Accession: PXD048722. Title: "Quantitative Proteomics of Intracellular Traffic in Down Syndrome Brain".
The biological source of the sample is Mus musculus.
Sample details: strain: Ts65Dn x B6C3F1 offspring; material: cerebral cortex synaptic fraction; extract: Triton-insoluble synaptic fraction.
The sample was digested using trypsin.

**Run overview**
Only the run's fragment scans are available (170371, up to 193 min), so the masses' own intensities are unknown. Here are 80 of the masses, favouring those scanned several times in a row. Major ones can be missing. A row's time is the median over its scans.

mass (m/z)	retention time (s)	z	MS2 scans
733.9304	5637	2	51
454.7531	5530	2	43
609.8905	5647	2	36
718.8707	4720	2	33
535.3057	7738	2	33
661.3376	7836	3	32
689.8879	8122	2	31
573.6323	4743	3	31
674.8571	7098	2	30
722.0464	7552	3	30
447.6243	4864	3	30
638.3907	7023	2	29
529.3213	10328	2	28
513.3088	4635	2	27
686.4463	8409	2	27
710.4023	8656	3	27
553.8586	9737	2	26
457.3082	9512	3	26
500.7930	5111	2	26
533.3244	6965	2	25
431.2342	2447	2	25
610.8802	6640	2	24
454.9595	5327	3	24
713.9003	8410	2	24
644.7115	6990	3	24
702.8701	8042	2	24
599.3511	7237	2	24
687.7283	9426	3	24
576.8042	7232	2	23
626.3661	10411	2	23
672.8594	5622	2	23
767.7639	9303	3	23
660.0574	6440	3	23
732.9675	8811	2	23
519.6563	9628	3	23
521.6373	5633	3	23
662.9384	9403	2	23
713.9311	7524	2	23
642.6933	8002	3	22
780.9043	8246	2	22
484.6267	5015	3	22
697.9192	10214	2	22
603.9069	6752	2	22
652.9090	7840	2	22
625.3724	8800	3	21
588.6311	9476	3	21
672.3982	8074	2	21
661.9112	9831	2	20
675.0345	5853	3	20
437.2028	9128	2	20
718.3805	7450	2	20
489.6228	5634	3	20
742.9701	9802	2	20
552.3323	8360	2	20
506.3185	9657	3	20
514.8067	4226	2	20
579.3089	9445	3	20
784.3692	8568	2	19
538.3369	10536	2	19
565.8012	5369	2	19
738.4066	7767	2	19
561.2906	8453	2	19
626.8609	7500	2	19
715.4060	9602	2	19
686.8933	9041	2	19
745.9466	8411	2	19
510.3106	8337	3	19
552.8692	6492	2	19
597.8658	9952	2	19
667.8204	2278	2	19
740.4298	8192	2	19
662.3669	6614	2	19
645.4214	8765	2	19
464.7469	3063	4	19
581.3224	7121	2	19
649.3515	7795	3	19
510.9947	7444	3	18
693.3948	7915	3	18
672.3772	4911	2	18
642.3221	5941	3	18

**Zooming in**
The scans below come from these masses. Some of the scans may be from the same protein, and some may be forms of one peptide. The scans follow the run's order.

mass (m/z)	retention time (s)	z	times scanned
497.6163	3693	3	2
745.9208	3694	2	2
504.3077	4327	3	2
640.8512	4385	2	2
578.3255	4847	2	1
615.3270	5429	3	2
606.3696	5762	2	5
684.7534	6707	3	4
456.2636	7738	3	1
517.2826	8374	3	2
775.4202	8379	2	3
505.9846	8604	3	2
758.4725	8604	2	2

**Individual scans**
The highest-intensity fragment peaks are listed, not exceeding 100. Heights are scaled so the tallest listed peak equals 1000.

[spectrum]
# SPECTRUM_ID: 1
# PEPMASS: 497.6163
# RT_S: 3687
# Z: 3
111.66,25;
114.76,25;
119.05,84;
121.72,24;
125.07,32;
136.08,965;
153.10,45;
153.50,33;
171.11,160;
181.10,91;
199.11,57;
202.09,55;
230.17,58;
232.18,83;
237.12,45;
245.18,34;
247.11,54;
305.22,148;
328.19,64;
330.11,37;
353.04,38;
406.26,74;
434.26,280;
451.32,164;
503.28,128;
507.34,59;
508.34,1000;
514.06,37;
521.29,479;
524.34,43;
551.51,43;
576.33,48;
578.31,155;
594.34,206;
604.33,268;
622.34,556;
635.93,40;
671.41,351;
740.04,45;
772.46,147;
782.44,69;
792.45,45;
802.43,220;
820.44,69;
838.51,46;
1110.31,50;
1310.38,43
Putative peptide: [TMTpro]-ESTPTYGK[TMTpro] [99%]
Protein: Connector enhancer of kinase suppressor of ras 2 (Cnksr2, Q80YA9)
Ion assignments: 136.08 = immonium Y | 171.11 = TP-CO internal | 181.10 = TP-H2O internal | 199.11 = TP internal | 305.22 = tag ion | 406.26 = a1 | 434.26 = b1 | 451.32 = y1 | 503.28 = b2-H2O | 508.34 = y2 | 521.29 = b2 | 594.34 = a3 | 604.33 = b3-H2O | 622.34 = b3 | 671.41 = y3 | 772.46 = y4 | 792.45 = a5 | 802.43 = b5-H2O | 820.44 = b5

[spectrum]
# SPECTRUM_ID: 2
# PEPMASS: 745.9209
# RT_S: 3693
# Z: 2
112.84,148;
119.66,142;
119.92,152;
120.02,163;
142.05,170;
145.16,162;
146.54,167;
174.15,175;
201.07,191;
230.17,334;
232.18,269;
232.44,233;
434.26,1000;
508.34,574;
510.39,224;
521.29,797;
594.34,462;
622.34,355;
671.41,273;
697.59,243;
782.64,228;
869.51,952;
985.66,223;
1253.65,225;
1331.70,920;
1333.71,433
The same neutral mass as scan 1, in a different charge state and at about the same time. Shared peaks include scan 1's b1, b2, b3, y2 and y3.
Putative peptide: [TMTpro]-ESTPTYGK[TMTpro] [99%]
Protein: Connector enhancer of kinase suppressor of ras 2 (Cnksr2, Q80YA9)
Ion assignments: 434.26 = b1 | 508.34 = y2 | 521.29 = b2 | 594.34 = a3 | 622.34 = b3 | 671.41 = y3 | 869.51 = y5

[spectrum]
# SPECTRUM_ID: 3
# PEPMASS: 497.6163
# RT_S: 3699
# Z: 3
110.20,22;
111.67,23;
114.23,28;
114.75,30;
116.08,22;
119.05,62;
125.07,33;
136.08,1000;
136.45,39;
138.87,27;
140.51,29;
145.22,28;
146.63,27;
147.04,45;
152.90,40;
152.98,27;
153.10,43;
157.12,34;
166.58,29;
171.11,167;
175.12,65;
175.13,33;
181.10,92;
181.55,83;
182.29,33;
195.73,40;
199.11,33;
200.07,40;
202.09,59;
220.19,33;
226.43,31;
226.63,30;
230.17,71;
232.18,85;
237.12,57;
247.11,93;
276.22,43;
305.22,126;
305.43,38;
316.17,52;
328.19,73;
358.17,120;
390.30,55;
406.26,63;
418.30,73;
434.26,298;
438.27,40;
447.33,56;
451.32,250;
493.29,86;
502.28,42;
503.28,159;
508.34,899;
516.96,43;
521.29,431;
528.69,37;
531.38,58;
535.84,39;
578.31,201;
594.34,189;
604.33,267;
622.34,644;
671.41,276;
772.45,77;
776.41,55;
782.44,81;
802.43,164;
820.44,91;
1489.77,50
Same precursor as scan 1 and at about the same time. Recurring here: that scan's b1, b2, b3, b5, y1, y2, y3 and y4.
Putative peptide: [TMTpro]-ESTPTYGK[TMTpro] [99%]
Protein: Connector enhancer of kinase suppressor of ras 2 (Cnksr2, Q80YA9)
Ion assignments: 136.08 = immonium Y | 171.11 = TP-CO internal | 181.10 = TP-H2O internal | 199.11 = TP internal | 305.22 = tag ion | 406.26 = a1 | 434.26 = b1 | 451.32 = y1 | 493.29 = a2 | 503.28 = b2-H2O | 508.34 = y2 | 521.29 = b2 | 594.34 = a3 | 604.33 = b3-H2O | 622.34 = b3 | 671.41 = y3 | 772.45 = y4 | 802.43 = b5-H2O | 820.44 = b5

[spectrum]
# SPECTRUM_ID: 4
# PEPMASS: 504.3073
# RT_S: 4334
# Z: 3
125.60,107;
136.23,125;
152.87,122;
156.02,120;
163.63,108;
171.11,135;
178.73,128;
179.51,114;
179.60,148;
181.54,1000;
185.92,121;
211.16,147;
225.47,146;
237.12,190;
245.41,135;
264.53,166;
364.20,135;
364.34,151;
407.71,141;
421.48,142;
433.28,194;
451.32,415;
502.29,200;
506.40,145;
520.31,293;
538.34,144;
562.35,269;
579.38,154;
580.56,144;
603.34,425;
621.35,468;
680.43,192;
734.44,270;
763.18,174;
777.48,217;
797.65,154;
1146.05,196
Putative peptide: [TMTpro]-QSTLPTQK[TMTpro] [99%]
Protein: Connector enhancer of kinase suppressor of ras 2 (Cnksr2, Q80YA9)
Ion assignments: 433.28 = b1 | 451.32 = y1 | 502.29 = b2-H2O | 520.31 = b2 | 562.35 = y2-NH3 | 579.38 = y2 | 603.34 = b3-H2O | 621.35 = b3 | 680.43 = y3 | 734.44 = b4 | 777.48 = y4

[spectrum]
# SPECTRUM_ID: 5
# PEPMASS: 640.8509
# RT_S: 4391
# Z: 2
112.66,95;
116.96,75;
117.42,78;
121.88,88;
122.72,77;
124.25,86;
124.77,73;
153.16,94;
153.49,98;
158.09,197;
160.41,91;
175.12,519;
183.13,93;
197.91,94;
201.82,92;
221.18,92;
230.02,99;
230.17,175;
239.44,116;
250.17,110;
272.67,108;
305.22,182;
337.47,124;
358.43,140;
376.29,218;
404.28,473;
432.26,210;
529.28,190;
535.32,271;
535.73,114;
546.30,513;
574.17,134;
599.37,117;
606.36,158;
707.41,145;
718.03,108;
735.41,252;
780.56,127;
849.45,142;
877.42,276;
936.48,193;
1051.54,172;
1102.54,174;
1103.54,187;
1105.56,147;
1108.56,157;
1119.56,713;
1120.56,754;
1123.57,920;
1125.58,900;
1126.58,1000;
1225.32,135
Putative peptide: [TMTpro]-VMAENSIGR [99%]
Protein: Neuronal cell adhesion molecule (Nrcam, Q810U4)
Ion assignments: 158.09 = y1-NH3 | 175.12 = y1 | 305.22 = tag ion | 376.29 = a1 | 404.28 = b1 | 432.26 = y4 | 529.28 = y5-NH3 | 535.32 = b2 | 546.30 = y5 | 606.36 = b3 | 707.41 = a4 | 735.41 = b4 | 849.45 = b5 | 877.42 = y8 | 936.48 = b6

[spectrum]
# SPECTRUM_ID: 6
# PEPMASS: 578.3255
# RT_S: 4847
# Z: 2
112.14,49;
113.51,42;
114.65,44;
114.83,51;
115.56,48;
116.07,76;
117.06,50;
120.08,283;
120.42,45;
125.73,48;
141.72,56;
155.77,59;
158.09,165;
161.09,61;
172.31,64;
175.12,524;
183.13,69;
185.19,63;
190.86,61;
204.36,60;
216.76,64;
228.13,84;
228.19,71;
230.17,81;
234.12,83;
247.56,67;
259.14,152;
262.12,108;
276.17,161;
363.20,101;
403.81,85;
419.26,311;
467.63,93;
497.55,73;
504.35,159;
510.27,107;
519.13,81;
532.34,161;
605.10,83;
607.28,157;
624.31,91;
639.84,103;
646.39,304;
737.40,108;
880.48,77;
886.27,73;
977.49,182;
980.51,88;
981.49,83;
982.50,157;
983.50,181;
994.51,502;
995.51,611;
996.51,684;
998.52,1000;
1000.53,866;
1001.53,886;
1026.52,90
Putative peptide: [TMTpro]-NLNFSTR [99%]
Protein: Neuronal cell adhesion molecule (Nrcam, Q810U4)
Ion assignments: 120.08 = immonium F | 158.09 = y1-NH3 | 175.12 = y1 | 259.14 = y2-NH3 | 276.17 = y2 | 363.20 = y3 | 419.26 = b1 | 504.35 = a2 | 510.27 = y4 | 532.34 = b2 | 607.28 = y5-NH3 | 624.31 = y5 | 646.39 = b3 | 737.40 = y6 | 880.48 = b5

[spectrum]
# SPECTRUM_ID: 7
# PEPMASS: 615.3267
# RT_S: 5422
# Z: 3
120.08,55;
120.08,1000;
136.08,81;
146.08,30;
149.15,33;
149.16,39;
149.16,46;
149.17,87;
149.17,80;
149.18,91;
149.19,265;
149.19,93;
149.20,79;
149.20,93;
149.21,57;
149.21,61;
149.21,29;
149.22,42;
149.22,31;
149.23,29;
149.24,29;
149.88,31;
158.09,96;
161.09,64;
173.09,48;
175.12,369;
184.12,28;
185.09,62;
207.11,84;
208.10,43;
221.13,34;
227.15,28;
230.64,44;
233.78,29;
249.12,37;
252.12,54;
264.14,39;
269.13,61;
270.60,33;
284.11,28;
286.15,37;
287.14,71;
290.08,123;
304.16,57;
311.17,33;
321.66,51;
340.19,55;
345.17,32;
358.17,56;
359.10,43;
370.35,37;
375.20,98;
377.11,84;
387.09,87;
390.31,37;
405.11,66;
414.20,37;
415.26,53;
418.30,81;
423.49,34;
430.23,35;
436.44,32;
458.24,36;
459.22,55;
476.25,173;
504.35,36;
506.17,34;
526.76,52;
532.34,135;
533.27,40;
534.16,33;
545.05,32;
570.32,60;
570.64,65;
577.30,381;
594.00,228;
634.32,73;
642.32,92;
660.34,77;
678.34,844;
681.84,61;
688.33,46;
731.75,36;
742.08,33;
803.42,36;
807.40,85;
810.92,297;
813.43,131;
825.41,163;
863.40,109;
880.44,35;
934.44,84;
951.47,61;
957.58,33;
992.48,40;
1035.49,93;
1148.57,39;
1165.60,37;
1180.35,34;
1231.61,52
Putative peptide: [TMTpro]-INM[Oxidation]LTAGYAERER [99%]
Protein: Connector enhancer of kinase suppressor of ras 2 (Cnksr2, Q80YA9)
Ion assignments: 136.08 = immonium Y | 158.09 = y1-NH3 | 175.12 = y1 | 230.64 = y3²⁺ | 286.15 = y2-H2O | 287.14 = y2-NH3 | 304.16 = y2 | 390.31 = a1 | 418.30 = b1 | 504.35 = a2 | 526.76 = y9²⁺ | 532.34 = b2 | 594.00 = p-CH4SO³⁺ | 660.34 = y5 | 863.40 = y7-NH3 | 880.44 = y7 | 934.44 = y8-NH3 | 951.47 = y8 | 957.58 = b7-CH4SO | 1035.49 = y9-NH3 | 1148.57 = y10-NH3 | 1165.60 = y10

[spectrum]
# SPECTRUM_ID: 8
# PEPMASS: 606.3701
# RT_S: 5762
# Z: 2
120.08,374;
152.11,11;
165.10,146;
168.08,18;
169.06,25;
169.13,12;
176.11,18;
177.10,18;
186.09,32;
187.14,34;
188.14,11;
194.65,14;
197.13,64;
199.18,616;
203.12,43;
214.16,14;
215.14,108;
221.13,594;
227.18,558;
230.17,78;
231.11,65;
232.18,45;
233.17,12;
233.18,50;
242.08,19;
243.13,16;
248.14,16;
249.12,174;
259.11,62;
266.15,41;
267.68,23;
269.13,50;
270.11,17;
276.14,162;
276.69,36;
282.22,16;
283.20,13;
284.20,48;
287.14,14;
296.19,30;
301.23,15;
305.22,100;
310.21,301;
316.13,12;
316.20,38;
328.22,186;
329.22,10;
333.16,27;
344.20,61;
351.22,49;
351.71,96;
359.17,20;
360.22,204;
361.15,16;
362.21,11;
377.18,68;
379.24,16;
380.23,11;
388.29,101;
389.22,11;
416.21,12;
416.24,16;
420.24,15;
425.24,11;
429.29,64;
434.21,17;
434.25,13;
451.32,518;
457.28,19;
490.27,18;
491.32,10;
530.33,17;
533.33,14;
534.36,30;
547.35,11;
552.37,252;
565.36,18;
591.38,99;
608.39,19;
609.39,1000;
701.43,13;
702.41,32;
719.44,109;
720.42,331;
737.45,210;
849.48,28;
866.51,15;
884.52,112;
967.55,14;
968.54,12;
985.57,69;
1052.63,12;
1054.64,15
Putative peptide: ILTFQGTK[TMTpro] [99%]
Protein: Neuronal cell adhesion molecule (Nrcam, Q810U4)
Ion assignments: 120.08 = immonium F | 186.09 = QG internal | 187.14 = LT-CO internal | 197.13 = LT-H2O internal | 199.18 = a2 | 215.14 = LT internal | 221.13 = TF-CO internal | 227.18 = b2 | 231.11 = TF-H2O internal | 248.14 = FQ-CO internal | 249.12 = TF internal | 269.13 = QGT-H2O internal | 276.14 = FQ internal | 287.14 = QGT internal | 305.22 = tag ion | 310.21 = b3-H2O | 328.22 = b3 | 333.16 = FQG internal | 344.20 = LTF-H2O internal | 359.17 = TFQ-H2O internal | 360.22 = y4-H2O²⁺ | 362.21 = LTF internal | 377.18 = TFQ internal | 434.21 = TFQG internal | 434.25 = y5-NH3²⁺ | 451.32 = y1 | 457.28 = b4-H2O | 490.27 = LTFQ internal | 534.36 = y2-H2O | 552.37 = y2 | 591.38 = y3-H2O | 609.39 = y3 | 719.44 = y4-H2O | 720.42 = y4-NH3 | 737.45 = y4 | 866.51 = y5-H2O | 884.52 = y5 | 967.55 = y6-H2O | 968.54 = y6-NH3 | 985.57 = y6

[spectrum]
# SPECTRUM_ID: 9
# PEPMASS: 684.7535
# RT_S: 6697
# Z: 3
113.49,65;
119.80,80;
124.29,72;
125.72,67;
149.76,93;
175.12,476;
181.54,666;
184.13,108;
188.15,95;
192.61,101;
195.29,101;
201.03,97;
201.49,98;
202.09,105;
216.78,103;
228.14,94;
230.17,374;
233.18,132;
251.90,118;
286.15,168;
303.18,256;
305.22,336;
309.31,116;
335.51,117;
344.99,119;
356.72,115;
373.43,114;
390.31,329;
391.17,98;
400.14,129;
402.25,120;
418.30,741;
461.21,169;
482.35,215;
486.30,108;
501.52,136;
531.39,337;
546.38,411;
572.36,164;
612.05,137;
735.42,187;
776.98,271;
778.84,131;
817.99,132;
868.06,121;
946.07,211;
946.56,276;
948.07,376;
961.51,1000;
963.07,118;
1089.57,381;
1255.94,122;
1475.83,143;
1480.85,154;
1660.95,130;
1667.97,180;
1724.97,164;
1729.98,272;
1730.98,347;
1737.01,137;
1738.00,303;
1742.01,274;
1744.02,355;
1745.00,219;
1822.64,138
Putative peptide: [TMTpro]-IIK[TMTpro]QPEYAVVQR [99%]
Protein: Neuronal cell adhesion molecule (Nrcam, Q810U4)
Ion assignments: 175.12 = y1 | 286.15 = y2-NH3 | 303.18 = y2 | 305.22 = tag ion | 390.31 = a1 | 402.25 = y3 | 418.30 = b1 | 461.21 = PEYA internal | 482.35 = b3²⁺ | 531.39 = b2 | 546.38 = b4²⁺ | 572.36 = y5 | 735.42 = y6 | 817.99 = y11²⁺ | 961.51 = y8 | 1089.57 = y9

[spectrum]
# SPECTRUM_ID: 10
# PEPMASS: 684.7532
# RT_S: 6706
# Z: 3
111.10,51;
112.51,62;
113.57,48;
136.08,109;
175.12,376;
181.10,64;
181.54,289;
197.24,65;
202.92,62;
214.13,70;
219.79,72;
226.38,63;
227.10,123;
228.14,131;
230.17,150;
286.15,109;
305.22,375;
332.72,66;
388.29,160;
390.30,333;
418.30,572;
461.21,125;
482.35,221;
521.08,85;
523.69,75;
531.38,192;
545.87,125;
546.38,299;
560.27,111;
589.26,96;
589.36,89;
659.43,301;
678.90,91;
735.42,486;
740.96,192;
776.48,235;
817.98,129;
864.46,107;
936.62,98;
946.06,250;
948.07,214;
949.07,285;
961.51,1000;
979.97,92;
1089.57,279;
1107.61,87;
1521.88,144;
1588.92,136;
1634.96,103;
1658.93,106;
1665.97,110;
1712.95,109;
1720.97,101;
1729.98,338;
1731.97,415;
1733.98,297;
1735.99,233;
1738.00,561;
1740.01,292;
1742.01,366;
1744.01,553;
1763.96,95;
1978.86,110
The same precursor as scan 9 and at about the same time. Shared peaks include scan 9's b2, b3²⁺, b4²⁺, y1, y6, y8, y9 and y11²⁺.
Putative peptide: [TMTpro]-IIK[TMTpro]QPEYAVVQR [99%]
Protein: Neuronal cell adhesion molecule (Nrcam, Q810U4)
Ion assignments: 136.08 = immonium Y | 175.12 = y1 | 227.10 = PE internal | 228.14 = VQ internal | 286.15 = y2-NH3 | 305.22 = tag ion | 390.30 = a1 | 418.30 = b1 | 461.21 = PEYA internal | 482.35 = b3²⁺ | 531.38 = b2 | 546.38 = b4²⁺ | 560.27 = PEYAV internal | 659.43 = b6²⁺ | 735.42 = y6 | 740.96 = b7²⁺ | 776.48 = b8²⁺ | 817.98 = y11²⁺ | 864.46 = y7 | 961.51 = y8 | 1089.57 = y9 | 1521.88 = y10 | 1634.96 = y11

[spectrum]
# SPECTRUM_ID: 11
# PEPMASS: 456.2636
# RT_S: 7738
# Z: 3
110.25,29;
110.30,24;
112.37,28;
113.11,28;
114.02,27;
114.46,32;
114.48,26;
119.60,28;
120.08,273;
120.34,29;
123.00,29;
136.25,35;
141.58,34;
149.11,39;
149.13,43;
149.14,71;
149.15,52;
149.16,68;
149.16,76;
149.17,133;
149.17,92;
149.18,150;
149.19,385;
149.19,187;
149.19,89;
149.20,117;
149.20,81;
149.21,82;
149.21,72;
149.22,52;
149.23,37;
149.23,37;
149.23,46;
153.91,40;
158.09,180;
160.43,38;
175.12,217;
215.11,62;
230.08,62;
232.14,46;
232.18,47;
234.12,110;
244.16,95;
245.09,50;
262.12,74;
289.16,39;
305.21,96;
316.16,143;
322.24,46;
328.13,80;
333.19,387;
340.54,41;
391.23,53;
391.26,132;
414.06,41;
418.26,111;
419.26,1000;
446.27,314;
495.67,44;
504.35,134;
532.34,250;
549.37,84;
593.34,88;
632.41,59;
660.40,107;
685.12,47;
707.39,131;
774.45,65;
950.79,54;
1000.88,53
Putative peptide: [TMTpro]-NLQNFITGR [99%]
Protein: Connector enhancer of kinase suppressor of ras 2 (Cnksr2, Q80YA9)
Ion assignments: 120.08 = immonium F | 158.09 = y1-NH3 | 175.12 = y1 | 215.11 = y2-NH3 | 232.14 = y2 | 234.12 = NF-CO internal | 262.12 = NF internal | 305.21 = tag ion | 316.16 = y3-NH3 | 333.19 = y3 | 391.26 = a1 | 419.26 = b1 | 446.27 = y4 | 504.35 = a2 | 532.34 = b2 | 593.34 = y5 | 632.41 = a3 | 660.40 = b3 | 707.39 = y6 | 774.45 = b4

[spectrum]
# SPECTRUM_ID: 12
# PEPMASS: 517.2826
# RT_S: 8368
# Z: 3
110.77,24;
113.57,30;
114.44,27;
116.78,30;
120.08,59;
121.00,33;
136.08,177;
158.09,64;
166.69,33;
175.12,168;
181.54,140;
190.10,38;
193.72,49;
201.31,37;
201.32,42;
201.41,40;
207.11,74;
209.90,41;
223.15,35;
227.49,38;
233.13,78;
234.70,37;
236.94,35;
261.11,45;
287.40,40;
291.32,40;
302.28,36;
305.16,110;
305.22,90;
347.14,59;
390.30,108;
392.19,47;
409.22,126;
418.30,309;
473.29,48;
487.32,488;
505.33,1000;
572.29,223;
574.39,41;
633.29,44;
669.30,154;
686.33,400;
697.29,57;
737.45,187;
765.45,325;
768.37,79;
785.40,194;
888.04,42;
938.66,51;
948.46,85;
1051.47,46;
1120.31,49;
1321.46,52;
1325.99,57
Putative peptide: [TMTpro]-LSPYVNYSFR [99%]
Protein: Neuronal cell adhesion molecule (Nrcam, Q810U4)
Ion assignments: 120.08 = immonium F | 136.08 = immonium Y | 158.09 = y1-NH3 | 175.12 = y1 | 305.16 = y2-NH3 | 305.22 = tag ion | 390.30 = a1 | 392.19 = y3-NH3 | 409.22 = y3 | 418.30 = b1 | 487.32 = b2-H2O | 505.33 = b2 | 572.29 = y4 | 574.39 = a3 | 669.30 = y5-NH3 | 686.33 = y5 | 737.45 = a4 | 765.45 = b4 | 768.37 = y6-NH3 | 785.40 = y6 | 948.46 = y7

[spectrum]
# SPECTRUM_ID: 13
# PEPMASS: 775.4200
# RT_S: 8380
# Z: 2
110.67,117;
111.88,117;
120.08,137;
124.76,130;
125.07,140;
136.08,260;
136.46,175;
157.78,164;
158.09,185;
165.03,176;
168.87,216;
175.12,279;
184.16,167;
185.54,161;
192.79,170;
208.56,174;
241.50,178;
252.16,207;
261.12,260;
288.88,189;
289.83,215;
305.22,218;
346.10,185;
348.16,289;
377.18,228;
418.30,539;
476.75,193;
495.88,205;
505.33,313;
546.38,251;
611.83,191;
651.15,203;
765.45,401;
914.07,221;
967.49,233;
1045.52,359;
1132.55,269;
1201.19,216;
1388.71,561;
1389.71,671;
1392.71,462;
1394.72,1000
Same neutral mass as scan 12, at another charge and at about the same time. The peaks in common include that scan's b1, b2, b4 and y1.
Putative peptide: [TMTpro]-LSPYVNYSFR [90%]
Protein: Neuronal cell adhesion molecule (Nrcam, Q810U4)
Ion assignments: 120.08 = immonium F | 136.08 = immonium Y | 158.09 = y1-NH3 | 175.12 = y1 | 305.22 = tag ion | 348.16 = SPY internal | 377.18 = YVN internal | 418.30 = b1 | 505.33 = b2 | 765.45 = b4 | 1045.52 = y8 | 1132.55 = y9

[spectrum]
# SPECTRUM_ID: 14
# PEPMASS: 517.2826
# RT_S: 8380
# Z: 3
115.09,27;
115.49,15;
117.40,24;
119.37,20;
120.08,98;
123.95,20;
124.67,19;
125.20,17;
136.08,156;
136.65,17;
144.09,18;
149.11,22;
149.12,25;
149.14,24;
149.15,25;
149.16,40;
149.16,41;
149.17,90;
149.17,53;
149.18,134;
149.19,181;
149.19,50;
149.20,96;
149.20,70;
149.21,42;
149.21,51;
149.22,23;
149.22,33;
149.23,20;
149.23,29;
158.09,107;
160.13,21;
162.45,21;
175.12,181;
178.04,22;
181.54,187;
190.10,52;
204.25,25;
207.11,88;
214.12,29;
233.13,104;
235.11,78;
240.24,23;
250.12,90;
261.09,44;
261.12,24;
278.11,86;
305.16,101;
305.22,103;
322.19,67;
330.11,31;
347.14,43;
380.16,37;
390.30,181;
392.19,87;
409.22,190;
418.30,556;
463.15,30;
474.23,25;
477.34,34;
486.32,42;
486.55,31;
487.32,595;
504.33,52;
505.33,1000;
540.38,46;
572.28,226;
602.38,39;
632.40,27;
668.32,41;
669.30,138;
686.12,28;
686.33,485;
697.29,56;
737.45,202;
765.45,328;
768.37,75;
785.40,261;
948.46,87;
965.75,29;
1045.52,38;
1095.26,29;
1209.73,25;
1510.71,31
Same precursor as scan 12 and at about the same time. Shared peaks include that scan's b2, b4, y1, y3, y4, y5, y6 and y7.
Putative peptide: [TMTpro]-LSPYVNYSFR [99%]
Protein: Neuronal cell adhesion molecule (Nrcam, Q810U4)
Ion assignments: 120.08 = immonium F | 136.08 = immonium Y | 158.09 = y1-NH3 | 175.12 = y1 | 207.11 = SF-CO internal | 214.12 = VN internal | 233.13 = PY-CO internal | 235.11 = SF internal | 250.12 = NY-CO internal | 261.12 = PY internal | 278.11 = NY internal | 305.16 = y2-NH3 | 305.22 = tag ion | 322.19 = y2 | 390.30 = a1 | 392.19 = y3-NH3 | 409.22 = y3 | 418.30 = b1 | 477.34 = a2 | 487.32 = b2-H2O | 505.33 = b2 | 572.28 = y4 | 602.38 = b3 | 668.32 = y5-H2O | 669.30 = y5-NH3 | 686.33 = y5 | 737.45 = a4 | 765.45 = b4 | 768.37 = y6-NH3 | 785.40 = y6 | 948.46 = y7 | 1045.52 = y8

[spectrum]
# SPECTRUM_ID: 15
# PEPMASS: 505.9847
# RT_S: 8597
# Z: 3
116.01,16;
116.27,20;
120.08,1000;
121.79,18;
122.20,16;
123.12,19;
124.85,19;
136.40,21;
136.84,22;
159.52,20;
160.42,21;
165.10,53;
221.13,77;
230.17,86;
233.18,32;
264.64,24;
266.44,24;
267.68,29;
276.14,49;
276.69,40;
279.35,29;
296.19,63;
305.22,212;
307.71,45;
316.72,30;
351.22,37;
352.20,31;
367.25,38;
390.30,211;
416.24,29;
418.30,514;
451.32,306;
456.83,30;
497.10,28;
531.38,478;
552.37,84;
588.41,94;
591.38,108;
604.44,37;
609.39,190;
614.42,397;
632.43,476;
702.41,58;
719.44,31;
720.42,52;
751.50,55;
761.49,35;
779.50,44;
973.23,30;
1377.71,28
Compared with scan 8, the neutral mass is about 304.21 Da heavier. Recurring here: scan 8's y1, y2 and y3. Moved by the same mass: scan 8's b2 to 531.38, b3 to 632.43.
Putative peptide: [TMTpro]-ILTFQGTK[TMTpro] [99%]
Protein: Neuronal cell adhesion molecule (Nrcam, Q810U4)
Ion assignments: 120.08 = immonium F | 267.68 = y2-H2O²⁺ | 276.14 = FQ internal | 276.69 = y2²⁺ | 296.19 = y3-H2O²⁺ | 305.22 = tag ion | 390.30 = a1 | 418.30 = b1 | 451.32 = y1 | 531.38 = b2 | 552.37 = y2 | 591.38 = y3-H2O | 604.44 = a3 | 609.39 = y3 | 614.42 = b3-H2O | 632.43 = b3 | 719.44 = y4-H2O | 720.42 = y4-NH3 | 751.50 = a4 | 761.49 = b4-H2O | 779.50 = b4

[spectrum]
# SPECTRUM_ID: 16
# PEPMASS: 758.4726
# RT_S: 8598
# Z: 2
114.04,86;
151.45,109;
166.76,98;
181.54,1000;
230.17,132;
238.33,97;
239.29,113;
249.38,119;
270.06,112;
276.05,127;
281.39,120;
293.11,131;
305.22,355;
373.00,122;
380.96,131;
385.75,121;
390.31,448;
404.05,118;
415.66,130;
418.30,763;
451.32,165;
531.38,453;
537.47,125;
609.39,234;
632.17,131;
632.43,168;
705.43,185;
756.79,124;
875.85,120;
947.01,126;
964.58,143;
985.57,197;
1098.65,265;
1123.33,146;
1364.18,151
Same neutral mass as scan 15, in a different charge state and at about the same time. Shared peaks include that scan's b1, b2, b3, y1 and y3.
Putative peptide: [TMTpro]-ILTFQGTK[TMTpro] [99%]
Protein: Neuronal cell adhesion molecule (Nrcam, Q810U4)
Ion assignments: 305.22 = tag ion | 390.31 = a1 | 418.30 = b1 | 451.32 = y1 | 531.38 = b2 | 609.39 = y3 | 632.43 = b3 | 964.58 = b6 | 985.57 = y6 | 1098.65 = y7

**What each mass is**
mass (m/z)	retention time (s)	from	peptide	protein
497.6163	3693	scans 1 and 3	[TMTpro]-ESTPTYGK[TMTpro]	Cnksr2
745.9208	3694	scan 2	[TMTpro]-ESTPTYGK[TMTpro]	Cnksr2
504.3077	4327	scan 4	[TMTpro]-QSTLPTQK[TMTpro]	Cnksr2
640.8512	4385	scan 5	[TMTpro]-VMAENSIGR	Nrcam
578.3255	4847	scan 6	[TMTpro]-NLNFSTR	Nrcam
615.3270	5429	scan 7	[TMTpro]-INM[Oxidation]LTAGYAERER	Cnksr2
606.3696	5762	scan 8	ILTFQGTK[TMTpro]	Nrcam
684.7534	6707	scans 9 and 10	[TMTpro]-IIK[TMTpro]QPEYAVVQR	Nrcam
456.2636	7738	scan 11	[TMTpro]-NLQNFITGR	Cnksr2
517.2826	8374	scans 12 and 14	[TMTpro]-LSPYVNYSFR	Nrcam
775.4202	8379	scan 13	[TMTpro]-LSPYVNYSFR	Nrcam
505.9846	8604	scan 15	[TMTpro]-ILTFQGTK[TMTpro]	Nrcam
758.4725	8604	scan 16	[TMTpro]-ILTFQGTK[TMTpro]	Nrcam

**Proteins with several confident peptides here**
- Scans 1, 2, 3, 4, 7 and 11: 4 peptides of Connector enhancer of kinase suppressor of ras 2 (Cnksr2, Q80YA9). These scans cover residues 98-106, 429-436, 664-676 and 807-814 of its 1032 residues.
- Scans 5, 6, 8, 9, 10, 12, 13, 14, 15 and 16: 5 peptides of Neuronal cell adhesion molecule (Nrcam, Q810U4). These scans cover residues 542-553, 705-723, 897-904 and 1011-1017 of its 1256 residues.